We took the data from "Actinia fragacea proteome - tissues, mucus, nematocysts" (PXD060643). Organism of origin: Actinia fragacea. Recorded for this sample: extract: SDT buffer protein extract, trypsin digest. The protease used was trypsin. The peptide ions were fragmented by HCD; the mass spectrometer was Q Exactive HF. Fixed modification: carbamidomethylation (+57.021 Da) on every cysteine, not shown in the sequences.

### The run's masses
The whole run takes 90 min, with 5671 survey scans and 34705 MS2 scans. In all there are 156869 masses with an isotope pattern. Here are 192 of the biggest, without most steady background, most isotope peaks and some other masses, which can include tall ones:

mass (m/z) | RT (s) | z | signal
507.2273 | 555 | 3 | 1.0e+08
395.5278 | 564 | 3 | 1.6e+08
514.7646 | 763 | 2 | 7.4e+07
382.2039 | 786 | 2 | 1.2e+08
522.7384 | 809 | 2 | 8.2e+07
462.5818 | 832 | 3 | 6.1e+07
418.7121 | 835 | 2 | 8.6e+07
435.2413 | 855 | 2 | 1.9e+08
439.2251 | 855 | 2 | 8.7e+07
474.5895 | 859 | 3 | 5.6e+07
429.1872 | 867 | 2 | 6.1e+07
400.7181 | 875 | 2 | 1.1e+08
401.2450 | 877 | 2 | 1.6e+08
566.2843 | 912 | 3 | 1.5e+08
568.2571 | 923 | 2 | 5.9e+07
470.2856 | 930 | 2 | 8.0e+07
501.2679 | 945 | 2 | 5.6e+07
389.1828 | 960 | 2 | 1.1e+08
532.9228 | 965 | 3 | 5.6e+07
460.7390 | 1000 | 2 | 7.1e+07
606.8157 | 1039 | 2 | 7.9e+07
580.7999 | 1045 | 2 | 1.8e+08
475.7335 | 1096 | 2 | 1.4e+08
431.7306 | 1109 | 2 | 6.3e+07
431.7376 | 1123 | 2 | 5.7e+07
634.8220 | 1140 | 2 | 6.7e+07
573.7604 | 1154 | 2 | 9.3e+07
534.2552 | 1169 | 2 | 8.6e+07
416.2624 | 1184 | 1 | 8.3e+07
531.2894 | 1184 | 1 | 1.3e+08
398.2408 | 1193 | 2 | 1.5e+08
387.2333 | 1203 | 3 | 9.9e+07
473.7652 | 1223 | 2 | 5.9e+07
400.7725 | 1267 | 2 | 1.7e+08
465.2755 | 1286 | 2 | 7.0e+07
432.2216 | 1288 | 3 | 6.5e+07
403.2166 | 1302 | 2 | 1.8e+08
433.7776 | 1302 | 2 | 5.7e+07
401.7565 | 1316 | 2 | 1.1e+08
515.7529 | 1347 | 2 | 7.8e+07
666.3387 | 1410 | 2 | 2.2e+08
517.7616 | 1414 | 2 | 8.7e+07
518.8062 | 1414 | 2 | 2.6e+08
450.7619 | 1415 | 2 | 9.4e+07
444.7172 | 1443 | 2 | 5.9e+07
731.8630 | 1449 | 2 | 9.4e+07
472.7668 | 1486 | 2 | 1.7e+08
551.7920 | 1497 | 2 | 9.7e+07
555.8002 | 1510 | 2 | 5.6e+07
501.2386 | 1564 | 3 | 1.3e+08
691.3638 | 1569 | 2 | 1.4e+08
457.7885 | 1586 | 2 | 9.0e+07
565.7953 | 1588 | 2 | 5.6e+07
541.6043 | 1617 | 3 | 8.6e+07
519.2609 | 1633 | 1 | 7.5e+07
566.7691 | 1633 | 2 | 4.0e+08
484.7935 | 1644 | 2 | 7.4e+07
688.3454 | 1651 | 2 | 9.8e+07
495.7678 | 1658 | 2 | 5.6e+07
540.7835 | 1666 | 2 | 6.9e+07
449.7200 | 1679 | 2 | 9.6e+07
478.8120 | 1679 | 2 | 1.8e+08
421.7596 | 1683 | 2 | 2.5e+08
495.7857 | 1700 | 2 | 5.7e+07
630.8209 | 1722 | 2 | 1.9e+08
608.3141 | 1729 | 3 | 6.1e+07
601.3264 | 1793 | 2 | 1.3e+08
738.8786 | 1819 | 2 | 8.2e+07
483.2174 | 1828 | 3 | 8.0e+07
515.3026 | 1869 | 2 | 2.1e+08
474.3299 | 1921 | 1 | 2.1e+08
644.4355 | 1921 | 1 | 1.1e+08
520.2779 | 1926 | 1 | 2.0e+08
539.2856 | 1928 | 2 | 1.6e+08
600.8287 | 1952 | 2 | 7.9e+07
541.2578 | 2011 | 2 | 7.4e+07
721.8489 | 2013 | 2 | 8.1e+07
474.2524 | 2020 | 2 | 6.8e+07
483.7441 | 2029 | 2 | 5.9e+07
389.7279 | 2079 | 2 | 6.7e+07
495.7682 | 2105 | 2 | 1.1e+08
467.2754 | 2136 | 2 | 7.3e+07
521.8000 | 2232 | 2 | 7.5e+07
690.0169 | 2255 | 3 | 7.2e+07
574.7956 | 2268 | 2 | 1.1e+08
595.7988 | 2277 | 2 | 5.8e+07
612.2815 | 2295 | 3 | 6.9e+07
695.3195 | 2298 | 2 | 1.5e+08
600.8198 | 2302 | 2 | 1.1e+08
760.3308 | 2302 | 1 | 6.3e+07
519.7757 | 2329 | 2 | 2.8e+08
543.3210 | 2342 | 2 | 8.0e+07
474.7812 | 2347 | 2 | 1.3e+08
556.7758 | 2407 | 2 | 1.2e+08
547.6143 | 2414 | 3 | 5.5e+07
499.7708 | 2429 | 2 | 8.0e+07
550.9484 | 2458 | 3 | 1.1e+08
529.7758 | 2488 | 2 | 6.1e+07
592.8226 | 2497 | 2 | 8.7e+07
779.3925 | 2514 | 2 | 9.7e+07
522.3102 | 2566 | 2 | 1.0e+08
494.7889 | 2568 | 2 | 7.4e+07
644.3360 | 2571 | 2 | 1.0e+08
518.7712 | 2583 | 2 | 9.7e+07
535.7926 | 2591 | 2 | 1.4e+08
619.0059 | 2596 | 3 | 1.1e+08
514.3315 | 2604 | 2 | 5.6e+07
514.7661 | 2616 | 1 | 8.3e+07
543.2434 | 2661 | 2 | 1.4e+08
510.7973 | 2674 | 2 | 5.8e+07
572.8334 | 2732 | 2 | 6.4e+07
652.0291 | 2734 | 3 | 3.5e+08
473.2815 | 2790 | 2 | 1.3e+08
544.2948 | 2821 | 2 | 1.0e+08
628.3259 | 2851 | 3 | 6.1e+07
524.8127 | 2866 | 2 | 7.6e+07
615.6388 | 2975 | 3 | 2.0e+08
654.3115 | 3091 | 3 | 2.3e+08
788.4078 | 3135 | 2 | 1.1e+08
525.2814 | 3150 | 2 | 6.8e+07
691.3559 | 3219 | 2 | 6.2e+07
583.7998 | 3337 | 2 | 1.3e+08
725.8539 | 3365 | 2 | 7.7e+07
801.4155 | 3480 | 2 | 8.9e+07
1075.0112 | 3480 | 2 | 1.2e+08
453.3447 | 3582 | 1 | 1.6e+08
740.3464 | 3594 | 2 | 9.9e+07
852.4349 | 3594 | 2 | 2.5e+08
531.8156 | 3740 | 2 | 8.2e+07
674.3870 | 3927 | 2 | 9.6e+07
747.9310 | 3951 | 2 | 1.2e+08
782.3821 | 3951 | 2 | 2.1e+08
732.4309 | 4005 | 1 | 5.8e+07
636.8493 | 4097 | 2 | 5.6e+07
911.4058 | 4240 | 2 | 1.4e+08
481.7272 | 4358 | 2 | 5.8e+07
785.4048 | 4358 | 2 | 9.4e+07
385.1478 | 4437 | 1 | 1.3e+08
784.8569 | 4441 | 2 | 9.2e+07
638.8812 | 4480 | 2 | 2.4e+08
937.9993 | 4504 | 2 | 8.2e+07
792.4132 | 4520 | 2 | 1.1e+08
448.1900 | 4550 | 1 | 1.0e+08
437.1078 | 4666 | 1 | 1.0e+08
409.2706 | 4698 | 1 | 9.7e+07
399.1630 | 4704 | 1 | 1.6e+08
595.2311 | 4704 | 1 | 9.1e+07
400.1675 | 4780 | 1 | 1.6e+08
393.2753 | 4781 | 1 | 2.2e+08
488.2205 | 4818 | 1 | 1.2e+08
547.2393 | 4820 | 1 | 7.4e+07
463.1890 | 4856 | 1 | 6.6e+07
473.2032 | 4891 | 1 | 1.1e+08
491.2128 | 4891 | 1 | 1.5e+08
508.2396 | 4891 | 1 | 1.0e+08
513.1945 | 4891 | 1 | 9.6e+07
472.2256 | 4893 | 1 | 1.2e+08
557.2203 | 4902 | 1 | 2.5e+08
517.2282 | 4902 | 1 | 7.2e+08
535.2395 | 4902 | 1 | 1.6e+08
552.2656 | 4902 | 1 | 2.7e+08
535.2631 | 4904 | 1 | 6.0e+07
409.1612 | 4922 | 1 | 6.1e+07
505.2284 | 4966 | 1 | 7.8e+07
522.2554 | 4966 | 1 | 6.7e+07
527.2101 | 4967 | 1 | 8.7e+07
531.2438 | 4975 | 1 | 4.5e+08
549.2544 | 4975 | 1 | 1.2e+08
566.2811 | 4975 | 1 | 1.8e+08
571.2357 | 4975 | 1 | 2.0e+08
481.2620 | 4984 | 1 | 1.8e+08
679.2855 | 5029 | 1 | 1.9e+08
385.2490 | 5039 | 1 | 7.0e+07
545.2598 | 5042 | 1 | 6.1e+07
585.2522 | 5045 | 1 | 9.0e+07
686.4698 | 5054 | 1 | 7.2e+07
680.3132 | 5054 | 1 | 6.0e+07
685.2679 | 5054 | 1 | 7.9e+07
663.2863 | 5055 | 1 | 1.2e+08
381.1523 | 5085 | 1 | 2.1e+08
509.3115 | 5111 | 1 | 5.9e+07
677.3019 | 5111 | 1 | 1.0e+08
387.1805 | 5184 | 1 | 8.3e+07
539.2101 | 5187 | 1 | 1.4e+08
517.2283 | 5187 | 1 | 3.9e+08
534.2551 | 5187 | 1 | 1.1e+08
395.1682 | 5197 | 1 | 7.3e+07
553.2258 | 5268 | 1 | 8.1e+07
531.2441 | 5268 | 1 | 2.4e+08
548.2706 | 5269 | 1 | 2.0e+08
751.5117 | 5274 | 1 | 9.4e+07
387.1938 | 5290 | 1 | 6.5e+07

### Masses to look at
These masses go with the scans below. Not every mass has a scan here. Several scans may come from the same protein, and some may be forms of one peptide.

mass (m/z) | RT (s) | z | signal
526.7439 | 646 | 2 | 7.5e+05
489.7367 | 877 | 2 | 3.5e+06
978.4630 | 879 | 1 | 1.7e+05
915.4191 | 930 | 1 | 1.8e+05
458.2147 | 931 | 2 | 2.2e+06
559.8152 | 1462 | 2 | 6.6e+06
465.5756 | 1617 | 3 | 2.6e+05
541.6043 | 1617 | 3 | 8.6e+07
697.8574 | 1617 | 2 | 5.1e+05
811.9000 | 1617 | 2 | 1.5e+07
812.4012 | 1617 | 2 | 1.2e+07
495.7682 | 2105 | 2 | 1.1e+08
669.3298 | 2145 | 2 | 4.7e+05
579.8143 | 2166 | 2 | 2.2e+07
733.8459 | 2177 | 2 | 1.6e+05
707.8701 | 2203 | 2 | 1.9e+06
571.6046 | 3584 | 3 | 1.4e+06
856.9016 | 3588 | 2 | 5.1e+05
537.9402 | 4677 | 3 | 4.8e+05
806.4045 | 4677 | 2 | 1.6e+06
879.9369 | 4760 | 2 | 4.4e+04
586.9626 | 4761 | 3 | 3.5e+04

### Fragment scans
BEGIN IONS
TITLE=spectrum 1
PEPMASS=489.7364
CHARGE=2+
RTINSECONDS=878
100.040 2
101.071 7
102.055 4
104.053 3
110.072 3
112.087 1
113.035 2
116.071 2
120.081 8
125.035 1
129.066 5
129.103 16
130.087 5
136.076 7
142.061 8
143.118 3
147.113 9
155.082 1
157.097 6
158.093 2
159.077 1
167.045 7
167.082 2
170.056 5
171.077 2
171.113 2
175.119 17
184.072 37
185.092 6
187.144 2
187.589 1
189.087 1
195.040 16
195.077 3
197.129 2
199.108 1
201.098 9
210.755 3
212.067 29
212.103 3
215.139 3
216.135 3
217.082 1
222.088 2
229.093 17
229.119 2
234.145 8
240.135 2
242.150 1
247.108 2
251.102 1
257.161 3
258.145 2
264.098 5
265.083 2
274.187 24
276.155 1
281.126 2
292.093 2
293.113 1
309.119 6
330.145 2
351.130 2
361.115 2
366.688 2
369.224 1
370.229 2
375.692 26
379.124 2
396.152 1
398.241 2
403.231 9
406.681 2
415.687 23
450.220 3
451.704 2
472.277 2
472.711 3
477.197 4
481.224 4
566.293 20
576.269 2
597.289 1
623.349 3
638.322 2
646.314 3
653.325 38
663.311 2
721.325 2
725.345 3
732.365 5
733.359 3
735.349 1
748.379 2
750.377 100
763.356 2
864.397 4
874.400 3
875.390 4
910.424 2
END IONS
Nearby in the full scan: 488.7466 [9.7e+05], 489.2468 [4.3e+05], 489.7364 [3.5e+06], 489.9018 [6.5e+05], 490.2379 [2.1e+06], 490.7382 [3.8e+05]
Peptide: NNPSYEVR
P(correct): 99%
Protein: Metalloendopeptidase (LOC116290089, A0A6P8HBG8, Actinia tenebrosa)
Peak labels:
175.119 → y1+
274.187 → y2+
403.231 → y3+
566.293 → y4+
653.325 → y5+
750.377 → y6+
375.692 → y6++
229.093 → b2+
158.093 → y1-NH3+
257.161 → y2-NH3+
732.365 → y6-H2O+
366.688 → y6-H2O++
212.067 → b2-NH3+
309.119 → b3-NH3+
396.152 → b4-NH3+
201.098 → a2+
481.224 → p-NH3++
157.097 → PS-CO internal
167.082 → PS-H2O internal
185.092 → PS internal
212.103 → NP internal
229.119 → EV internal
251.102 → SY internal
293.113 → YE internal
477.197 → PSYE internal
576.269 → PSYEV internal
102.055 → E immonium
112.087 → R-NH3 immonium
136.076 → Y immonium

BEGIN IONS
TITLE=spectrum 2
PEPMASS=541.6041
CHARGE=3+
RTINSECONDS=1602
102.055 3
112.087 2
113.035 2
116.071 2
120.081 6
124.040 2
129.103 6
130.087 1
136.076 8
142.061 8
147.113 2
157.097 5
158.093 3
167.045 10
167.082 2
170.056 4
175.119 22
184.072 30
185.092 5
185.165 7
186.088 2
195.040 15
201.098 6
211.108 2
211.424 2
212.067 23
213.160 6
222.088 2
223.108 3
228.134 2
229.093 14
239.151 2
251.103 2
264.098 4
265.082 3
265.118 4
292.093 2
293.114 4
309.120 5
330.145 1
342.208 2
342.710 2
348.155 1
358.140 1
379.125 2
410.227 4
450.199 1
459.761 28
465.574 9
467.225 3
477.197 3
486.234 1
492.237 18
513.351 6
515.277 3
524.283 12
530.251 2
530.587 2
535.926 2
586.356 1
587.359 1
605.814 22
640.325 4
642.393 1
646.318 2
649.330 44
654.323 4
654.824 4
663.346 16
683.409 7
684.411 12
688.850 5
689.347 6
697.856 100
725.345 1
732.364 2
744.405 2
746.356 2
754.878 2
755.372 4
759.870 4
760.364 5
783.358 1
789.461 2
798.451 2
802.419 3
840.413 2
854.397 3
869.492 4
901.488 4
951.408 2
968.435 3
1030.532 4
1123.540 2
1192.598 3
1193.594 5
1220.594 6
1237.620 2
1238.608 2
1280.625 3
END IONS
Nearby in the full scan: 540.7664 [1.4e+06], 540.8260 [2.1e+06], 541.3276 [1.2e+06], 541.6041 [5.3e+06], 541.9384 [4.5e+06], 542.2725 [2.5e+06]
Against scan 1, the neutral mass is about 644.33 Da heavier. Recurring here: that scan's b2+ and y1+. Shifted by that mass, divided by the ion's charge: that scan's y6++ to 697.856 (y11++ here).
Peptide: NNPSYEVRPVYER
P(correct): 99%
Protein: Metalloendopeptidase (LOC116290089, A0A6P8HBG8, Actinia tenebrosa)
Peak labels:
175.119 → y1+
467.225 → y3+
663.346 → y5+
410.227 → y6++
459.761 → y7++
524.283 → y8++
605.814 → y9++
649.330 → y10++
697.856 → y11++
465.574 → y11+++
754.878 → y12++
229.093 → b2+
158.093 → y1-NH3+
450.199 → y3-NH3+
646.318 → y5-NH3+
802.419 → y6-NH3+
901.488 → y7-NH3+
1030.532 → y8-NH3+
515.277 → y8-H2O++
1193.594 → y9-NH3+
1280.625 → y10-NH3+
640.325 → y10-H2O++
688.850 → y11-H2O++
689.347 → y11-NH3++
212.067 → b2-NH3+
309.120 → b3-NH3+
201.098 → a2+
535.926 → p-NH3+++
157.097 → PS-CO internal
167.082 → PS-H2O internal
185.092 → PS internal
223.108 → SY-CO internal
251.103 → SY internal
265.118 → YE-CO internal
293.114 → YE internal
330.145 → PSY-H2O internal
348.155 → PSY internal
477.197 → PSYE internal
732.364 → PSYEVR internal
102.055 → E immonium
112.087 → R-NH3 immonium
136.076 → Y immonium
755.372 → y12++ M+1

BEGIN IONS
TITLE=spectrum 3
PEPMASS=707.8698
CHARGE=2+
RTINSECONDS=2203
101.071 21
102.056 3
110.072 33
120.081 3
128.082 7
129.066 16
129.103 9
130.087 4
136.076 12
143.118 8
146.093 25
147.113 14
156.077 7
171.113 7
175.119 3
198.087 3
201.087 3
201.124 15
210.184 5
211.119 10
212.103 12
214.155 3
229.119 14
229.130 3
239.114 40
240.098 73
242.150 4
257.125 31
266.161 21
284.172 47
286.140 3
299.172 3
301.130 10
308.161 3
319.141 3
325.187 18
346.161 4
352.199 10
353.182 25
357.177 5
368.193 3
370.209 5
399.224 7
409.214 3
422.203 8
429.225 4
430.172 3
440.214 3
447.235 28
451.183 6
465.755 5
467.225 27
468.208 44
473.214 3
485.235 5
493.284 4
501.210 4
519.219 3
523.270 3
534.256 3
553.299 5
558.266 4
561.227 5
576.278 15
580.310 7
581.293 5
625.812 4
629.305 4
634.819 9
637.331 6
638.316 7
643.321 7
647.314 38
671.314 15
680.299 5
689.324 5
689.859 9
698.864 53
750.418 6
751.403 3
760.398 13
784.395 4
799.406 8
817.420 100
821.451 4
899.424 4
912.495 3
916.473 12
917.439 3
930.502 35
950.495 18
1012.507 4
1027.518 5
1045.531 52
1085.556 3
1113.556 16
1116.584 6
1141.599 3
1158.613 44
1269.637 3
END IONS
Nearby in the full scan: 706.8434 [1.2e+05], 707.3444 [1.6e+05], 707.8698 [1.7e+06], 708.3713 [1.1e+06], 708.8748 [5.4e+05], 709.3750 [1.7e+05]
Peptide: QQIDIGIAEYHK
P(correct): 99%
Protein: Metalloendopeptidase (LOC116290089, A0A6P8HBG8, Actinia tenebrosa)
Peak labels:
147.113 → y1+
284.172 → y2+
447.235 → y3+
576.278 → y4+
647.314 → y5+
760.398 → y6+
817.420 → y7+
409.214 → y7++
930.502 → y8+
465.755 → y8++
1045.531 → y9+
523.270 → y9++
1158.613 → y10+
257.125 → b2+
370.209 → b3+
485.235 → b4+
634.819 → b11++
129.103 → y1-H2O+
130.087 → y1-NH3+
266.161 → y2-H2O+
429.225 → y3-H2O+
558.266 → y4-H2O+
629.305 → y5-H2O+
799.406 → y7-H2O+
912.495 → y8-H2O+
1027.518 → y9-H2O+
1141.599 → y10-NH3+
1269.637 → y11-NH3+
239.114 → b2-H2O+
240.098 → b2-NH3+
352.199 → b3-H2O+
353.182 → b3-NH3+
467.225 → b4-H2O+
468.208 → b4-NH3+
580.310 → b5-H2O+
581.293 → b5-NH3+
637.331 → b6-H2O+
638.316 → b6-NH3+
750.418 → b7-H2O+
751.403 → b7-NH3+
821.451 → b8-H2O+
950.495 → b9-H2O+
1113.556 → b10-H2O+
625.812 → b11-H2O++
101.071 → a1+
229.130 → a2+
698.864 → p-H2O++
143.118 → IG-CO internal
171.113 → IG internal
201.087 → AE internal
201.124 → ID-CO internal
214.155 → QI-CO internal
229.119 → ID internal
242.150 → QI internal
286.140 → DIG internal
301.130 → YH internal
357.177 → QID internal
399.224 → IDIG internal
430.172 → EYH internal
501.210 → AEYH internal
102.056 → E immonium
110.072 → H immonium
136.076 → Y immonium

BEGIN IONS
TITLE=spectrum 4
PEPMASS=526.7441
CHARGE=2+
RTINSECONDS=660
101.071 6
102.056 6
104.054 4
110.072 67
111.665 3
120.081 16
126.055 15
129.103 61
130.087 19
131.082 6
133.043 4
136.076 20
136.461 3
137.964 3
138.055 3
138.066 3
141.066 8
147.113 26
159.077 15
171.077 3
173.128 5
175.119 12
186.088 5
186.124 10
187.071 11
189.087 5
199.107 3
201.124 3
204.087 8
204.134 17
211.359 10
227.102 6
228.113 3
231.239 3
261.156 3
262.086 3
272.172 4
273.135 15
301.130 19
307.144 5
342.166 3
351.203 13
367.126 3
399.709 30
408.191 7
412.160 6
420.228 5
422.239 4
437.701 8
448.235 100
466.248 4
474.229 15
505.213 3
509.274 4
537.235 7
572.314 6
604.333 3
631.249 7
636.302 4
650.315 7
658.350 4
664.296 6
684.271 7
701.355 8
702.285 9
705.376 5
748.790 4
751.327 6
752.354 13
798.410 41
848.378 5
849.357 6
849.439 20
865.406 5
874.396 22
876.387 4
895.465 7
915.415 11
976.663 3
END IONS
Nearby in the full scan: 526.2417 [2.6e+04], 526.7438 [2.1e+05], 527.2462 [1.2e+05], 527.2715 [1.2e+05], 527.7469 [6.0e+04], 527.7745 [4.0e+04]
Peptide: HYENSAFGK
P(correct): 99%
Protein: Metalloendopeptidase (LOC116290089, A0A6P8HBG8, Actinia tenebrosa)
Peak labels:
147.113 → y1+
204.134 → y2+
351.203 → y3+
422.239 → y4+
509.274 → y5+
752.354 → y7+
915.415 → y8+
301.130 → b2+
631.249 → b5+
702.285 → b6+
849.357 → b7+
129.103 → y1-H2O+
130.087 → y1-NH3+
186.124 → y2-H2O+
412.160 → b3-H2O+
684.271 → b6-H2O+
273.135 → a2+
102.056 → E immonium
110.072 → H immonium
120.081 → F immonium
136.076 → Y immonium

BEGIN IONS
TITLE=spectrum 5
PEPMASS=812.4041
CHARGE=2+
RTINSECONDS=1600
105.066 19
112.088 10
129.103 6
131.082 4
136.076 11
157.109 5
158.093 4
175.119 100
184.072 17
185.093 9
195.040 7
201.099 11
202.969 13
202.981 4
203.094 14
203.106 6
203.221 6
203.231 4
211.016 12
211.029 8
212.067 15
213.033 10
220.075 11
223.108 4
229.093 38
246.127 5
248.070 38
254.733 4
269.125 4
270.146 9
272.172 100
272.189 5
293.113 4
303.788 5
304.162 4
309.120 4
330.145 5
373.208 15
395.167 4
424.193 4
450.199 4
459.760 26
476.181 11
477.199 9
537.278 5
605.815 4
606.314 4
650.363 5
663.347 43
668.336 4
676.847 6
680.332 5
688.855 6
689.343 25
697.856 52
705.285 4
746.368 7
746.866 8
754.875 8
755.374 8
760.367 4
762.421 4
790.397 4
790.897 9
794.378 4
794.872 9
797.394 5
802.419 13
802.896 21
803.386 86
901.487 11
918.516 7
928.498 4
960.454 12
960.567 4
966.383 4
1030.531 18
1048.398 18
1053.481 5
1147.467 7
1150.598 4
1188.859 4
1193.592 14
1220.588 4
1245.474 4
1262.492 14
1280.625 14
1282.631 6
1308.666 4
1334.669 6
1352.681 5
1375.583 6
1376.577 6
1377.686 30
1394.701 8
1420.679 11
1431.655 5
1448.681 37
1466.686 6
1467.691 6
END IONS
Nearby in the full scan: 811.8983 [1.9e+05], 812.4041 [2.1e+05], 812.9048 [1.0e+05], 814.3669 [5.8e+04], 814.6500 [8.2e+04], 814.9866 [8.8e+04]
Peptide: NNPSYEVRPVYER picked at isotope +1
P(correct): 99%
Protein: Metalloendopeptidase (LOC116290089, A0A6P8HBG8, Actinia tenebrosa)
Peak labels:
175.119 → y1+
304.162 → y2+
663.347 → y5+
918.516 → y7+
459.760 → y7++
605.815 → y9++
1394.701 → y11+
697.856 → y11++
754.875 → y12++
229.093 → b2+
705.285 → b6+
960.454 → b8+
1448.681 → b12+
157.109 → y1-H2O+
158.093 → y1-NH3+
450.199 → y3-NH3+
802.419 → y6-NH3+
901.487 → y7-NH3+
1030.531 → y8-NH3+
1193.592 → y9-NH3+
1280.625 → y10-NH3+
1377.686 → y11-NH3+
688.855 → y11-H2O++
689.343 → y11-NH3++
746.368 → y12-NH3++
212.067 → b2-NH3+
309.120 → b3-NH3+
395.167 → b4-H2O+
1431.655 → b12-NH3+
201.099 → a2+
1420.679 → a12+
802.896 → p-H2O++
803.386 → p-NH3++
185.093 → PS internal
293.113 → YE internal
477.199 → PSYE internal
112.088 → R-NH3 immonium
136.076 → Y immonium
606.314 → y9++ M+1
746.866 → y12-NH3++ M+1
755.374 → y12++ M+1

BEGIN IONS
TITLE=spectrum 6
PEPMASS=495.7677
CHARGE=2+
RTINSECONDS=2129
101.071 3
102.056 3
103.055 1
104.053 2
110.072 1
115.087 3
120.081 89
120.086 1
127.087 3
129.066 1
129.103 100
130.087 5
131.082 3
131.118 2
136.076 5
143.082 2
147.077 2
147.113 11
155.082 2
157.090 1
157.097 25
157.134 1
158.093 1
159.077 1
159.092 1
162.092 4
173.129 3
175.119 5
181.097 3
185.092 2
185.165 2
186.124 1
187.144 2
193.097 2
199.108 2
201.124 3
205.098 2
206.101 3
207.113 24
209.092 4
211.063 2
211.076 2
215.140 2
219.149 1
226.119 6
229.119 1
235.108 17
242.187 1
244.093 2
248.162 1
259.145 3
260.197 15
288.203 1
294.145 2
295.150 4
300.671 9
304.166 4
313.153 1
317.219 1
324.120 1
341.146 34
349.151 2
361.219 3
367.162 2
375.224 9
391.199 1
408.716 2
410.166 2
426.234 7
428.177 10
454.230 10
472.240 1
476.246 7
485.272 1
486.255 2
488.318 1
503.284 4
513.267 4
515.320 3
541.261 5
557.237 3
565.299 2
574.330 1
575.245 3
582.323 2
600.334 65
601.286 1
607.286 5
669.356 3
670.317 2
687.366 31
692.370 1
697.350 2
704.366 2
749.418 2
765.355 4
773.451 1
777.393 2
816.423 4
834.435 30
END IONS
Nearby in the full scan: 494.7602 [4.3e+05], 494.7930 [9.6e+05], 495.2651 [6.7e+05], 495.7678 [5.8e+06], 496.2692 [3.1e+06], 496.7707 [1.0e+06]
Peptide: GVFSPQDIK
P(correct): 99%
Protein: Metalloendopeptidase (LOC116290089, A0A6P8HBG8, Actinia tenebrosa)
Peak labels:
147.113 → y1+
260.197 → y2+
375.224 → y3+
503.284 → y4+
600.334 → y5+
300.671 → y5++
687.366 → y6+
834.435 → y7+
157.097 → b2+
304.166 → b3+
391.199 → b4+
130.087 → y1-NH3+
242.187 → y2-H2O+
485.272 → y4-H2O+
486.255 → y4-NH3+
582.323 → y5-H2O+
669.356 → y6-H2O+
816.423 → y7-H2O+
408.716 → y7-H2O++
129.103 → a2+
185.092 → SP internal
201.124 → DI-CO internal
207.113 → FS-CO internal
226.119 → PQ internal
229.119 → DI internal
235.108 → FS internal
244.093 → QD internal
313.153 → SPQ internal
341.146 → PQD internal
428.177 → SPQD internal
454.230 → PQDI internal
101.071 → Q immonium
120.081 → F immonium

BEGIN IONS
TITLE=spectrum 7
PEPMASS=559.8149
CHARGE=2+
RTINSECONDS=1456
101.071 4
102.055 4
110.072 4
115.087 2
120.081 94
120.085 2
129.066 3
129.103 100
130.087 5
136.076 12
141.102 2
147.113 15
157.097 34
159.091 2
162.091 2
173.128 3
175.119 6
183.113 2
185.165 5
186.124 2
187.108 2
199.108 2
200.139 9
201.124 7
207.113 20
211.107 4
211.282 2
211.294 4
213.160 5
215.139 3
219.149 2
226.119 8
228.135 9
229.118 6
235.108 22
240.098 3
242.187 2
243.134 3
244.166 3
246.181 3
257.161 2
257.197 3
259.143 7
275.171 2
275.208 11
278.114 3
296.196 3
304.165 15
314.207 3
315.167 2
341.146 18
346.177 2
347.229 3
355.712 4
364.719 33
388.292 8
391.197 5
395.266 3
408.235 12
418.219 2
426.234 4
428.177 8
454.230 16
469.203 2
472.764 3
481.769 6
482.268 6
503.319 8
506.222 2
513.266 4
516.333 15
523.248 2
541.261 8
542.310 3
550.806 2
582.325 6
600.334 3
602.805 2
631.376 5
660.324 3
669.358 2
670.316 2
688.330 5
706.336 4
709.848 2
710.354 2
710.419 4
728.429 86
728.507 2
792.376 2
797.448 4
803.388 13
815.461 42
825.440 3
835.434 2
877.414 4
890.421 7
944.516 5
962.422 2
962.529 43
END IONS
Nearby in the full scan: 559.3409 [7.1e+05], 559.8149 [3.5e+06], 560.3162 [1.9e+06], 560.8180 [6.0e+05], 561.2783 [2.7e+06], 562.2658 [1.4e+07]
Against scan 6, this peptide measures about 128.09 Da heavier. Shared peaks include that scan's b2+, b3+, b4+ and y1+. Shifted by that mass, divided by the ion's charge: scan 6's y2+ to 388.292 (y3+ here), y3+ to 503.319 (y4+ here), y4+ to 631.376 (y5+ here), y5+ to 728.429 (y6+ here), y5++ to 364.719 (y6++ here).
Peptide: GVFSPQDIKK
P(correct): 99%
Protein: Metalloendopeptidase (LOC116290089, A0A6P8HBG8, Actinia tenebrosa)
Peak labels:
147.113 → y1+
275.208 → y2+
388.292 → y3+
503.319 → y4+
631.376 → y5+
728.429 → y6+
364.719 → y6++
815.461 → y7+
408.235 → y7++
962.529 → y8+
481.769 → y8++
157.097 → b2+
304.165 → b3+
391.197 → b4+
130.087 → y1-NH3+
257.197 → y2-H2O+
710.419 → y6-H2O+
355.712 → y6-H2O++
797.448 → y7-H2O+
944.516 → y8-H2O+
472.764 → y8-H2O++
129.103 → a2+
550.806 → p-H2O++
201.124 → DI-CO internal
207.113 → FS-CO internal
226.119 → PQ internal
229.118 → DI internal
235.108 → FS internal
242.187 → IK internal
341.146 → PQD internal
428.177 → SPQD internal
454.230 → PQDI internal
582.325 → PQDIK internal
101.071 → Q immonium
120.081 → F immonium
482.268 → y8++ M+1

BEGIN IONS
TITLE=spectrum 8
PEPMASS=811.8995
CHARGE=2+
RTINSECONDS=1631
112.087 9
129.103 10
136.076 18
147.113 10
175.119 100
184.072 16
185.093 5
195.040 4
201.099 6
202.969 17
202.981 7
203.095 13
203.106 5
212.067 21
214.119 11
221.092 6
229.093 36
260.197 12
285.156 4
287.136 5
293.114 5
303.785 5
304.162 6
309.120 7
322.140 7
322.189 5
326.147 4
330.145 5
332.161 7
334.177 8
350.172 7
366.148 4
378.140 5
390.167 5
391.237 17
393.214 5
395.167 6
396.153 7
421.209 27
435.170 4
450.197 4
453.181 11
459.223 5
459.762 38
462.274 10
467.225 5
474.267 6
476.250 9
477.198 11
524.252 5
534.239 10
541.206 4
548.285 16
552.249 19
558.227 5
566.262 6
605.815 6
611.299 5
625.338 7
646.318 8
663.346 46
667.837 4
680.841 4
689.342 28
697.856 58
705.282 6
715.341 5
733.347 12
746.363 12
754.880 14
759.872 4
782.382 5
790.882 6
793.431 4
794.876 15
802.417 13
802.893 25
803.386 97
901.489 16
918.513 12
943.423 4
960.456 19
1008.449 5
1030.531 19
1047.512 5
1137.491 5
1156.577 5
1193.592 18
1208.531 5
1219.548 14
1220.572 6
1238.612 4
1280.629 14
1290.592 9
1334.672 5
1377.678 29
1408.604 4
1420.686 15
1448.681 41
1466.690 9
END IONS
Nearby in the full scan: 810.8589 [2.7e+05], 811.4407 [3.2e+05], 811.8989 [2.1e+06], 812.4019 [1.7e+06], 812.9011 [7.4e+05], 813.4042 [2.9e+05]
Same neutral mass as scan 2, in a different charge state and at about the same time. Recurring here: that scan's b2+, y1+, y3+, y5+, y7++, y9++, y11++ and y12++.
Peptide: NNPSYEVRPVYER
P(correct): 99%
Protein: Metalloendopeptidase (LOC116290089, A0A6P8HBG8, Actinia tenebrosa)
Peak labels:
175.119 → y1+
304.162 → y2+
467.225 → y3+
663.346 → y5+
918.513 → y7+
459.762 → y7++
605.815 → y9++
697.856 → y11++
754.880 → y12++
229.093 → b2+
326.147 → b3+
705.282 → b6+
960.456 → b8+
1156.577 → b10+
1448.681 → b12+
287.136 → y2-NH3+
450.197 → y3-NH3+
548.285 → y4-H2O+
646.318 → y5-NH3+
802.417 → y6-NH3+
901.489 → y7-NH3+
1030.531 → y8-NH3+
1193.592 → y9-NH3+
1280.629 → y10-NH3+
1377.678 → y11-NH3+
689.342 → y11-NH3++
746.363 → y12-NH3++
212.067 → b2-NH3+
309.120 → b3-NH3+
395.167 → b4-H2O+
396.153 → b4-NH3+
558.227 → b5-H2O+
943.423 → b8-NH3+
201.099 → a2+
1420.686 → a12+
802.893 → p-H2O++
803.386 → p-NH3++
185.093 → PS internal
293.114 → YE internal
477.198 → PSYE internal
112.087 → R-NH3 immonium
136.076 → Y immonium

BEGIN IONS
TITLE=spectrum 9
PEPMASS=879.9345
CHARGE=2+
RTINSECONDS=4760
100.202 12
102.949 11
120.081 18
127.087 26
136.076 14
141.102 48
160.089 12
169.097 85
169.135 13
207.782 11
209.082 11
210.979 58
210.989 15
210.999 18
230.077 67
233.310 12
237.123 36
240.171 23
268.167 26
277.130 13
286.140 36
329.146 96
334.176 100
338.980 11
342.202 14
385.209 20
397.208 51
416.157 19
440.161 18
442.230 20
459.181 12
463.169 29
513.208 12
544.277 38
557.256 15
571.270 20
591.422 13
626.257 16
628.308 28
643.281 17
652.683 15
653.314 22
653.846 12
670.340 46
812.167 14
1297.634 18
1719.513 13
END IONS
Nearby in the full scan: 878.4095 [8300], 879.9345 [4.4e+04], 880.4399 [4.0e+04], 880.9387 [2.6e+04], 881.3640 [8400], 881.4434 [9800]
Peptide: DNVIEVLWDNVQPAF
P(correct): 90%
Protein: Metalloendopeptidase (LOC116290089, A0A6P8HBG8, Actinia tenebrosa)
Peak labels:
237.123 → y2+
334.176 → y3+
230.077 → b2+
329.146 → b3+
442.230 → b4+
571.270 → b5+
670.340 → b6+
1297.634 → b11+
544.277 → y5-NH3+
653.314 → b6-NH3+
342.202 → VIE internal
416.157 → WDN internal
120.081 → F immonium

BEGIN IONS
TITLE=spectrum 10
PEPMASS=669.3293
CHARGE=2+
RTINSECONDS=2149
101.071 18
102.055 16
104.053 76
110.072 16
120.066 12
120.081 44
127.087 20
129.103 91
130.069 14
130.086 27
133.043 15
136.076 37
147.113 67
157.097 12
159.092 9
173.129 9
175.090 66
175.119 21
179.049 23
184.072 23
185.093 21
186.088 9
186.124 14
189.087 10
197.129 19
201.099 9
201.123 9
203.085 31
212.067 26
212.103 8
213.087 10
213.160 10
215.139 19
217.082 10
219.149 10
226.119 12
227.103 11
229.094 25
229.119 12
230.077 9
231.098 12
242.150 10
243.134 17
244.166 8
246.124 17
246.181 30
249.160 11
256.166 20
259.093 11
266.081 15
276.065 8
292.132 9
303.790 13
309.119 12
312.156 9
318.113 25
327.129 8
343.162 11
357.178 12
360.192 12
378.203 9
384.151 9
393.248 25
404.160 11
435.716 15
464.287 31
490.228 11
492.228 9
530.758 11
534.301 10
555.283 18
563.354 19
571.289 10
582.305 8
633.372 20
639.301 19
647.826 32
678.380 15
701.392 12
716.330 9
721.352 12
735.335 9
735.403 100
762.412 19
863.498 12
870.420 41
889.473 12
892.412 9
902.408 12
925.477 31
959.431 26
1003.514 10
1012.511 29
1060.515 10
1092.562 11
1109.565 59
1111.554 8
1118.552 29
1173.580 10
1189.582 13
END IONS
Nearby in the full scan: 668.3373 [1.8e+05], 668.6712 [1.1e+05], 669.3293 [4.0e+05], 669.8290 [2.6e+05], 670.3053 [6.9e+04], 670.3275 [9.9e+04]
Relative to scan 8, the neutral mass is about 285.14 Da lighter. Recurring here: that scan's b2+. Shifted by that mass, divided by the ion's charge: scan 8's y5+ to 378.203 (y3+ here), y7+ to 633.372 (y5+ here), y11++ to 555.283 (y9++ here).
Peptide: NNPSYEVRPVY
P(correct): 99%
Protein: Metalloendopeptidase (LOC116290089, A0A6P8HBG8, Actinia tenebrosa)
Peak labels:
378.203 → y3+
534.301 → y4+
633.372 → y5+
762.412 → y6+
925.477 → y7+
1012.511 → y8+
1109.565 → y9+
555.283 → y9++
229.094 → b2+
360.192 → y3-H2O+
212.067 → b2-NH3+
309.119 → b3-NH3+
201.099 → a2+
102.055 → E immonium
136.076 → Y immonium

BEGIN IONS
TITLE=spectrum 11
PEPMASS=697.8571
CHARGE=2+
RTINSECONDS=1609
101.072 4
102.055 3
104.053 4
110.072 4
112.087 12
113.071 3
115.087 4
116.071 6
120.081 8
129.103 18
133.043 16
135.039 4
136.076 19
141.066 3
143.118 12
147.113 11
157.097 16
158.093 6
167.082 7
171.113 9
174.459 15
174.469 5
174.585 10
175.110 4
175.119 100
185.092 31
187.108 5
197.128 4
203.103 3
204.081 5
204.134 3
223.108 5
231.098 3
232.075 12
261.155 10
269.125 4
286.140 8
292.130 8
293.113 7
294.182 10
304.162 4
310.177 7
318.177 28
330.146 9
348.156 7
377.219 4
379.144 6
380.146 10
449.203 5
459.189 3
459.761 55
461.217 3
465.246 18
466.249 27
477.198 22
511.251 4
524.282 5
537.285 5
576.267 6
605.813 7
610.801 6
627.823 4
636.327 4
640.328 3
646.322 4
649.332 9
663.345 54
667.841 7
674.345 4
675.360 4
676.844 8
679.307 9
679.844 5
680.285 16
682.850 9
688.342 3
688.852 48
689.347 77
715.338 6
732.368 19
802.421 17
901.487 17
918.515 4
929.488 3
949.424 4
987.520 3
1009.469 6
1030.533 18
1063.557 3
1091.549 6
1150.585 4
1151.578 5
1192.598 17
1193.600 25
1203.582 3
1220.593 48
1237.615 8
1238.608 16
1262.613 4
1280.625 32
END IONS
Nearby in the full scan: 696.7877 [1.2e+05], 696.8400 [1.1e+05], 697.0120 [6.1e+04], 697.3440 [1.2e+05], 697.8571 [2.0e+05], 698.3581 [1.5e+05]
Against scan 8, this peptide measures about 228.08 Da lighter. The two peak together, so the shorter may have broken off the longer in the ion source. The peaks in common include that scan's y1+, y2+, y5+, y7+, y7++ and y9++. Shifted by that mass: scan 8's b6+ to 477.198 (b4+ here), b8+ to 732.368 (b6+ here), b12+ to 1220.593 (b10+ here).
Peptide: PSYEVRPVYER
P(correct): 99%
Protein: Metalloendopeptidase (LOC116290089, A0A6P8HBG8, Actinia tenebrosa)
Peak labels:
175.119 → y1+
304.162 → y2+
663.345 → y5+
918.515 → y7+
459.761 → y7++
524.282 → y8++
605.813 → y9++
649.332 → y10++
185.092 → b2+
348.156 → b3+
477.198 → b4+
576.267 → b5+
732.368 → b6+
1091.549 → b9+
1220.593 → b10+
610.801 → b10++
158.093 → y1-NH3+
646.322 → y5-NH3+
802.421 → y6-NH3+
901.487 → y7-NH3+
1030.533 → y8-NH3+
1193.600 → y9-NH3+
1280.625 → y10-NH3+
640.328 → y10-H2O++
167.082 → b2-H2O+
330.146 → b3-H2O+
459.189 → b4-H2O+
715.338 → b6-NH3+
157.097 → a2+
449.203 → a4+
1063.557 → a9+
1192.598 → a10+
688.852 → p-H2O++
689.347 → p-NH3++
197.128 → PV internal
293.113 → YE internal
380.146 → SYE internal
102.055 → E immonium
112.087 → R-NH3 immonium
136.076 → Y immonium

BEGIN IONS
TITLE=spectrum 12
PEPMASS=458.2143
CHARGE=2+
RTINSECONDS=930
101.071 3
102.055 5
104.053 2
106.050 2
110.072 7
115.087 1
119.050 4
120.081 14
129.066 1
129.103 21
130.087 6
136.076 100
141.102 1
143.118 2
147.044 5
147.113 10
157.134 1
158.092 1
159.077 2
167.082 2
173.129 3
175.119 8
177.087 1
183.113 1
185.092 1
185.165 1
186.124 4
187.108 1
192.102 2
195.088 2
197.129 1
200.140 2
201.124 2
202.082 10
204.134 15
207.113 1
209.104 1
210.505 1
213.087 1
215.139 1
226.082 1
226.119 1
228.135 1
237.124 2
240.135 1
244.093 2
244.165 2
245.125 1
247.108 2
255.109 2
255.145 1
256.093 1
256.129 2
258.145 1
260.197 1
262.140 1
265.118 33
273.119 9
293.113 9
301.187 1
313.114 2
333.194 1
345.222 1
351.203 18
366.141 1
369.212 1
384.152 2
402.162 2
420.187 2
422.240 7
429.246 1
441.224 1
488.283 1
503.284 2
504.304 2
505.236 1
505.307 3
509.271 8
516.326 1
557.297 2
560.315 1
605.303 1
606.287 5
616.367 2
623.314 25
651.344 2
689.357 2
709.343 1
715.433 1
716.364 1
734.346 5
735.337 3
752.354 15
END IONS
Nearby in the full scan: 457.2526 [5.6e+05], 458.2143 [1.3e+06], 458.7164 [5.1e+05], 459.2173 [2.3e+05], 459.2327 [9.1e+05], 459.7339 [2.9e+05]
Against scan 4, the neutral mass is about 137.06 Da lighter. Recurring here: scan 4's y1+, y2+, y3+, y4+, y5+ and y7+.
Peptide: YENSAFGK
P(correct): 99%
Protein: Metalloendopeptidase (LOC116290089, A0A6P8HBG8, Actinia tenebrosa)
Peak labels:
147.113 → y1+
204.134 → y2+
351.203 → y3+
422.240 → y4+
509.271 → y5+
623.314 → y6+
752.354 → y7+
293.113 → b2+
129.103 → y1-H2O+
130.087 → y1-NH3+
186.124 → y2-H2O+
187.108 → y2-NH3+
333.194 → y3-H2O+
605.303 → y6-H2O+
606.287 → y6-NH3+
734.346 → y7-H2O+
735.337 → y7-NH3+
265.118 → a2+
159.077 → SA internal
202.082 → NS internal
226.082 → EN-H2O internal
244.093 → EN internal
255.109 → NSA-H2O internal
273.119 → NSA internal
402.162 → ENSA internal
420.187 → NSAF internal
102.055 → E immonium
120.081 → F immonium
136.076 → Y immonium

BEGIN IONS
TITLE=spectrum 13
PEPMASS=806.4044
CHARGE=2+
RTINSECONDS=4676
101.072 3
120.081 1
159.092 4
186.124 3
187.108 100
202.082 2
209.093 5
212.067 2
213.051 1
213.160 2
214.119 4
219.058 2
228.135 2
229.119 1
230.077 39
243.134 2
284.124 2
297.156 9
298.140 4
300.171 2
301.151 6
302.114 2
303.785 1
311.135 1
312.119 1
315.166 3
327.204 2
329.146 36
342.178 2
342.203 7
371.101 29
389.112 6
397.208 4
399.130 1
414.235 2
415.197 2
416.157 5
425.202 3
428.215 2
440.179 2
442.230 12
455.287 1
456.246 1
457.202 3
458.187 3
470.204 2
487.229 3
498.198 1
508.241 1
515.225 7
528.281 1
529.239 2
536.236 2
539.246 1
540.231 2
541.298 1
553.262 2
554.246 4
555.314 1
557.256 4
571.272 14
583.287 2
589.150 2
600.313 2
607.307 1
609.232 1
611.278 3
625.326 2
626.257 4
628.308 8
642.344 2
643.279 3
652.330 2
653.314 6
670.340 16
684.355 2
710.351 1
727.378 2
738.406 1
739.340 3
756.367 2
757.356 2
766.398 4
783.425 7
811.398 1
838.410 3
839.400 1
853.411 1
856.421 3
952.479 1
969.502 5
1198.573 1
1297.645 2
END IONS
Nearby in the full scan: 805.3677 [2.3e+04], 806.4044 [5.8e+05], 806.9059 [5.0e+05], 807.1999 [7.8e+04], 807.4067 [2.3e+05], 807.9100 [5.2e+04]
Relative to scan 9, the neutral mass is about 147.06 Da lighter. Shared peaks include that scan's b2+, b3+, b4+, b5+, b6+ and b11+.
Peptide: DNVIEVLWDNVQPA
P(correct): 99%
Protein: Metalloendopeptidase (LOC116290089, A0A6P8HBG8, Actinia tenebrosa)
Peak labels:
187.108 → y2+
315.166 → y3+
414.235 → y4+
528.281 → y5+
230.077 → b2+
329.146 → b3+
442.230 → b4+
571.272 → b5+
670.340 → b6+
783.425 → b7+
969.502 → b8+
1198.573 → b10+
1297.645 → b11+
297.156 → y3-H2O+
298.140 → y3-NH3+
397.208 → y4-NH3+
212.067 → b2-H2O+
213.051 → b2-NH3+
311.135 → b3-H2O+
312.119 → b3-NH3+
425.202 → b4-NH3+
553.262 → b5-H2O+
554.246 → b5-NH3+
652.330 → b6-H2O+
653.314 → b6-NH3+
766.398 → b7-NH3+
952.479 → b8-NH3+
202.082 → a2+
301.151 → a3+
642.344 → a6+
186.124 → NV-CO internal
213.160 → VI internal
214.119 → NV internal
228.135 → VQ internal
229.119 → EV internal
243.134 → IE internal
300.171 → LW internal
302.114 → WD internal
327.204 → NVI internal
342.178 → NVQ internal
342.203 → VIE internal
415.197 → LWD internal
416.157 → WDN internal
455.287 → IEVL internal
456.246 → NVIE internal
457.202 → DNVQ internal
515.225 → WDNV internal
529.239 → LWDN internal
101.072 → Q immonium
159.092 → W immonium

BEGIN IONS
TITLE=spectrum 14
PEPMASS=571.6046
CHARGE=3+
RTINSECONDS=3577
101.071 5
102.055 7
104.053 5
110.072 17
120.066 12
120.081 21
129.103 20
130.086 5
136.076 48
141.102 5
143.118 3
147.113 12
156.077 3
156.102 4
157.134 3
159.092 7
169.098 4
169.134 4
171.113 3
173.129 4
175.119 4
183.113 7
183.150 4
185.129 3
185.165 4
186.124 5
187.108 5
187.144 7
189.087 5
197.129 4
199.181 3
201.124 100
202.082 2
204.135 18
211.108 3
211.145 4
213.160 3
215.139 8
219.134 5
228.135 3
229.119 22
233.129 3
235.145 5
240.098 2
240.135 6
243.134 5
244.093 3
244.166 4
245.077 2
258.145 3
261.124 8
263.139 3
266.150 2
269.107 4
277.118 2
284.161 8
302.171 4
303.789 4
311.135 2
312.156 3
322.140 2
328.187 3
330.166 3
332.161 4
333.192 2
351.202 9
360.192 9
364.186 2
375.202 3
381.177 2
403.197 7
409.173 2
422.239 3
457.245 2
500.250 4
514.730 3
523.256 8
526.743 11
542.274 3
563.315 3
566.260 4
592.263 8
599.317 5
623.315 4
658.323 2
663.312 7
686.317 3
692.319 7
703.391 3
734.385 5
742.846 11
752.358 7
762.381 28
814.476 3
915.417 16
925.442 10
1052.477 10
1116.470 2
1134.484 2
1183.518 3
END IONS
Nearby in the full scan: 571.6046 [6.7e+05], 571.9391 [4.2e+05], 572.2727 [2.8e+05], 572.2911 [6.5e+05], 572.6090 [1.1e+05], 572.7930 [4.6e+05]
Against scan 4, the neutral mass is about 660.32 Da heavier. The peaks in common include that scan's y1+, y2+, y3+, y4+, y7+ and y8+.
Peptide: DLTSIMHYENSAFGK
P(correct): 99%
Protein: Metalloendopeptidase (LOC116290089, A0A6P8HBG8, Actinia tenebrosa)
Peak labels:
147.113 → y1+
204.135 → y2+
351.202 → y3+
422.239 → y4+
623.315 → y6+
752.358 → y7+
915.417 → y8+
1052.477 → y9+
526.743 → y9++
1183.518 → y10+
592.263 → y10++
692.319 → y12++
742.846 → y13++
229.119 → b2+
330.166 → b3+
129.103 → y1-H2O+
130.086 → y1-NH3+
186.124 → y2-H2O+
187.108 → y2-NH3+
333.192 → y3-H2O+
211.108 → b2-H2O+
201.124 → a2+
302.171 → a3+
187.144 → LT-CO internal
189.087 → TS internal
197.129 → LT-H2O internal
202.082 → NS internal
215.139 → LT internal
244.093 → EN internal
269.107 → MH internal
332.161 → SIM internal
102.055 → E immonium
104.053 → M immonium
110.072 → H immonium
120.081 → F immonium
136.076 → Y immonium

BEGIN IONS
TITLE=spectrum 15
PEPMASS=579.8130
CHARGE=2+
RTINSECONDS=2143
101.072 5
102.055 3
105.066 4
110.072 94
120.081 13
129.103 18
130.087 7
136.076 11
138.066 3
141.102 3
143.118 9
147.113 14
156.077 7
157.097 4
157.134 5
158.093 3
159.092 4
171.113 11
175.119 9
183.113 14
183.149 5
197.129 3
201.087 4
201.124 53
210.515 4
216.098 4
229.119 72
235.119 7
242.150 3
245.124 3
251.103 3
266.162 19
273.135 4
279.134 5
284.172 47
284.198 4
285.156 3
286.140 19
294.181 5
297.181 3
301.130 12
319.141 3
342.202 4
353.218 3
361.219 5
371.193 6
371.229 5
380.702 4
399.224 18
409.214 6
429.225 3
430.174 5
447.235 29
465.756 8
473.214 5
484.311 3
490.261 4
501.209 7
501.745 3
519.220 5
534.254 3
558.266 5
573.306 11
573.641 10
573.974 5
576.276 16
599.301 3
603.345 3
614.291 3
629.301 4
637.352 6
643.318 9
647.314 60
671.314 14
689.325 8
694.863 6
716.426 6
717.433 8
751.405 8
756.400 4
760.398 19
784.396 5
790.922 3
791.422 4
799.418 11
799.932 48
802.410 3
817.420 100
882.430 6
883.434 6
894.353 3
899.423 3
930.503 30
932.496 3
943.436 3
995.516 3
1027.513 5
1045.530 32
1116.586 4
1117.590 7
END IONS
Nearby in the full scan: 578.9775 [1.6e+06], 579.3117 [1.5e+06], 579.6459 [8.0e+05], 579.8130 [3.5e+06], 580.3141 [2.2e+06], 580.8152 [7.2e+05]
Relative to scan 3, this peptide measures about 256.11 Da lighter. Shared peaks include that scan's y4+, y5+, y6+, y7+, y7++, y8+, y8++ and y9+. Shifted by that mass: scan 3's b4+ to 229.119 (b2+ here).
Peptide: IDIGIAEYHK
P(correct): 99%
Protein: Metalloendopeptidase (LOC116290089, A0A6P8HBG8, Actinia tenebrosa)
Peak labels:
147.113 → y1+
284.172 → y2+
447.235 → y3+
576.276 → y4+
647.314 → y5+
760.398 → y6+
380.702 → y6++
817.420 → y7+
409.214 → y7++
930.503 → y8+
465.756 → y8++
1045.530 → y9+
229.119 → b2+
342.202 → b3+
399.224 → b4+
129.103 → y1-H2O+
130.087 → y1-NH3+
266.162 → y2-H2O+
429.225 → y3-H2O+
558.266 → y4-H2O+
629.301 → y5-H2O+
1027.513 → y9-H2O+
201.124 → a2+
371.229 → a4+
143.118 → IG-CO internal
171.113 → IG internal
201.087 → AE internal
242.150 → GIA internal
273.135 → YH-CO internal
284.198 → IGI internal
286.140 → DIG internal
301.130 → YH internal
371.193 → GIAE internal
430.174 → EYH internal
501.209 → AEYH internal
102.055 → E immonium
110.072 → H immonium
136.076 → Y immonium

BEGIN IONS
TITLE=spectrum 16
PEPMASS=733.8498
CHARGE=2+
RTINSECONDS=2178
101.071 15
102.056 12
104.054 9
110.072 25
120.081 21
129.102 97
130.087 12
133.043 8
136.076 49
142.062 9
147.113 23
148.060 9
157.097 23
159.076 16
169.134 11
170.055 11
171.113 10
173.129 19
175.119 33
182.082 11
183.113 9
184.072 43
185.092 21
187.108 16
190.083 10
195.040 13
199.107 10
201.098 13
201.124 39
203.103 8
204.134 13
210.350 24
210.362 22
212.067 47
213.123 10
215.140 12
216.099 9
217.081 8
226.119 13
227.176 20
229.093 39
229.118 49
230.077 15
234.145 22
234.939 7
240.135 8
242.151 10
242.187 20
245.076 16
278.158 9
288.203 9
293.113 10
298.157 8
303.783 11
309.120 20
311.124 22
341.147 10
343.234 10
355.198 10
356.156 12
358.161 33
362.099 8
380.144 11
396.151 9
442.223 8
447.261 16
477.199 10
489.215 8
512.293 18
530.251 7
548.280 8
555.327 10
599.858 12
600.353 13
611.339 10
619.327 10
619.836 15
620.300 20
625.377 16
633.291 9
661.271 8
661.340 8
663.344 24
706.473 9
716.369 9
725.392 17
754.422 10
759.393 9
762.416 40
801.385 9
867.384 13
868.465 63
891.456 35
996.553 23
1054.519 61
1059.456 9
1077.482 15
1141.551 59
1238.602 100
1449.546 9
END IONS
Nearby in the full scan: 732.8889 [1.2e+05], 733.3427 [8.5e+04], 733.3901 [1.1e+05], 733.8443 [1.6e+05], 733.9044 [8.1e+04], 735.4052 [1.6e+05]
Relative to scan 10, the neutral mass is about 129.04 Da heavier. Shared peaks include scan 10's b2+. Shifted by that mass: scan 10's y4+ to 663.344 (y5+ here), y5+ to 762.416 (y6+ here), y6+ to 891.456 (y7+ here), y7+ to 1054.519 (y8+ here), y8+ to 1141.551 (y9+ here).
Peptide: NNPSYEVRPVYE
P(correct): 99%
Protein: Metalloendopeptidase (LOC116290089, A0A6P8HBG8, Actinia tenebrosa)
Peak labels:
148.060 → y1+
311.124 → y2+
663.344 → y5+
762.416 → y6+
891.456 → y7+
1054.519 → y8+
1141.551 → y9+
1238.602 → y10+
229.093 → b2+
293.113 → y2-H2O+
212.067 → b2-NH3+
309.120 → b3-NH3+
396.151 → b4-NH3+
201.098 → a2+
380.144 → SYE internal
477.199 → PSYE internal
548.280 → YEVR internal
102.056 → E immonium
136.076 → Y immonium

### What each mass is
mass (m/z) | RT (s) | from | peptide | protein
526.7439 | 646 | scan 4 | HYENSAFGK | Metalloendopeptidase (A0A6P8HBG8)
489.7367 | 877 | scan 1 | NNPSYEVR | Metalloendopeptidase (A0A6P8HBG8)
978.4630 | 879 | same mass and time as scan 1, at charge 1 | NNPSYEVR | Metalloendopeptidase (A0A6P8HBG8)
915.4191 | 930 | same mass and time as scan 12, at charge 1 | YENSAFGK | Metalloendopeptidase (A0A6P8HBG8)
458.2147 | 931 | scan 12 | YENSAFGK | Metalloendopeptidase (A0A6P8HBG8)
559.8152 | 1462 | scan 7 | GVFSPQDIKK | Metalloendopeptidase (A0A6P8HBG8)
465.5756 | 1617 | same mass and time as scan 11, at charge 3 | PSYEVRPVYER | Metalloendopeptidase (A0A6P8HBG8)
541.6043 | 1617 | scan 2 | NNPSYEVRPVYER | Metalloendopeptidase (A0A6P8HBG8)
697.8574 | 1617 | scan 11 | PSYEVRPVYER | Metalloendopeptidase (A0A6P8HBG8)
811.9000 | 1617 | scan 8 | NNPSYEVRPVYER | Metalloendopeptidase (A0A6P8HBG8)
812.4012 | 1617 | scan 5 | NNPSYEVRPVYER picked at isotope +1 | Metalloendopeptidase (A0A6P8HBG8)
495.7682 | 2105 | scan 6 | GVFSPQDIK | Metalloendopeptidase (A0A6P8HBG8)
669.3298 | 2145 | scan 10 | NNPSYEVRPVY | Metalloendopeptidase (A0A6P8HBG8)
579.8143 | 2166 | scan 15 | IDIGIAEYHK | Metalloendopeptidase (A0A6P8HBG8)
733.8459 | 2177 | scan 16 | NNPSYEVRPVYE | Metalloendopeptidase (A0A6P8HBG8)
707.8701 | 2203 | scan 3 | QQIDIGIAEYHK | Metalloendopeptidase (A0A6P8HBG8)
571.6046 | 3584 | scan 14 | DLTSIMHYENSAFGK | Metalloendopeptidase (A0A6P8HBG8)
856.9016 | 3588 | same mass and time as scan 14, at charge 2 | DLTSIMHYENSAFGK | Metalloendopeptidase (A0A6P8HBG8)
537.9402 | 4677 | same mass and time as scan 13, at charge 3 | DNVIEVLWDNVQPA | Metalloendopeptidase (A0A6P8HBG8)
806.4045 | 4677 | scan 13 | DNVIEVLWDNVQPA | Metalloendopeptidase (A0A6P8HBG8)
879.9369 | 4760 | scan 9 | DNVIEVLWDNVQPAF | Metalloendopeptidase (A0A6P8HBG8)
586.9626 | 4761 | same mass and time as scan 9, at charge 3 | DNVIEVLWDNVQPAF | Metalloendopeptidase (A0A6P8HBG8)

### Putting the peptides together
- Scans 1, 2, 3, 4, 5, 6, 7, 8, 9, 10, 11, 12, 13, 14, 15 and 16: 14 peptides of Metalloendopeptidase (LOC116290089, A0A6P8HBG8, Actinia tenebrosa). These scans cover residues 116-127, 198-212, 232-246 and 258-280 of its 602 residues.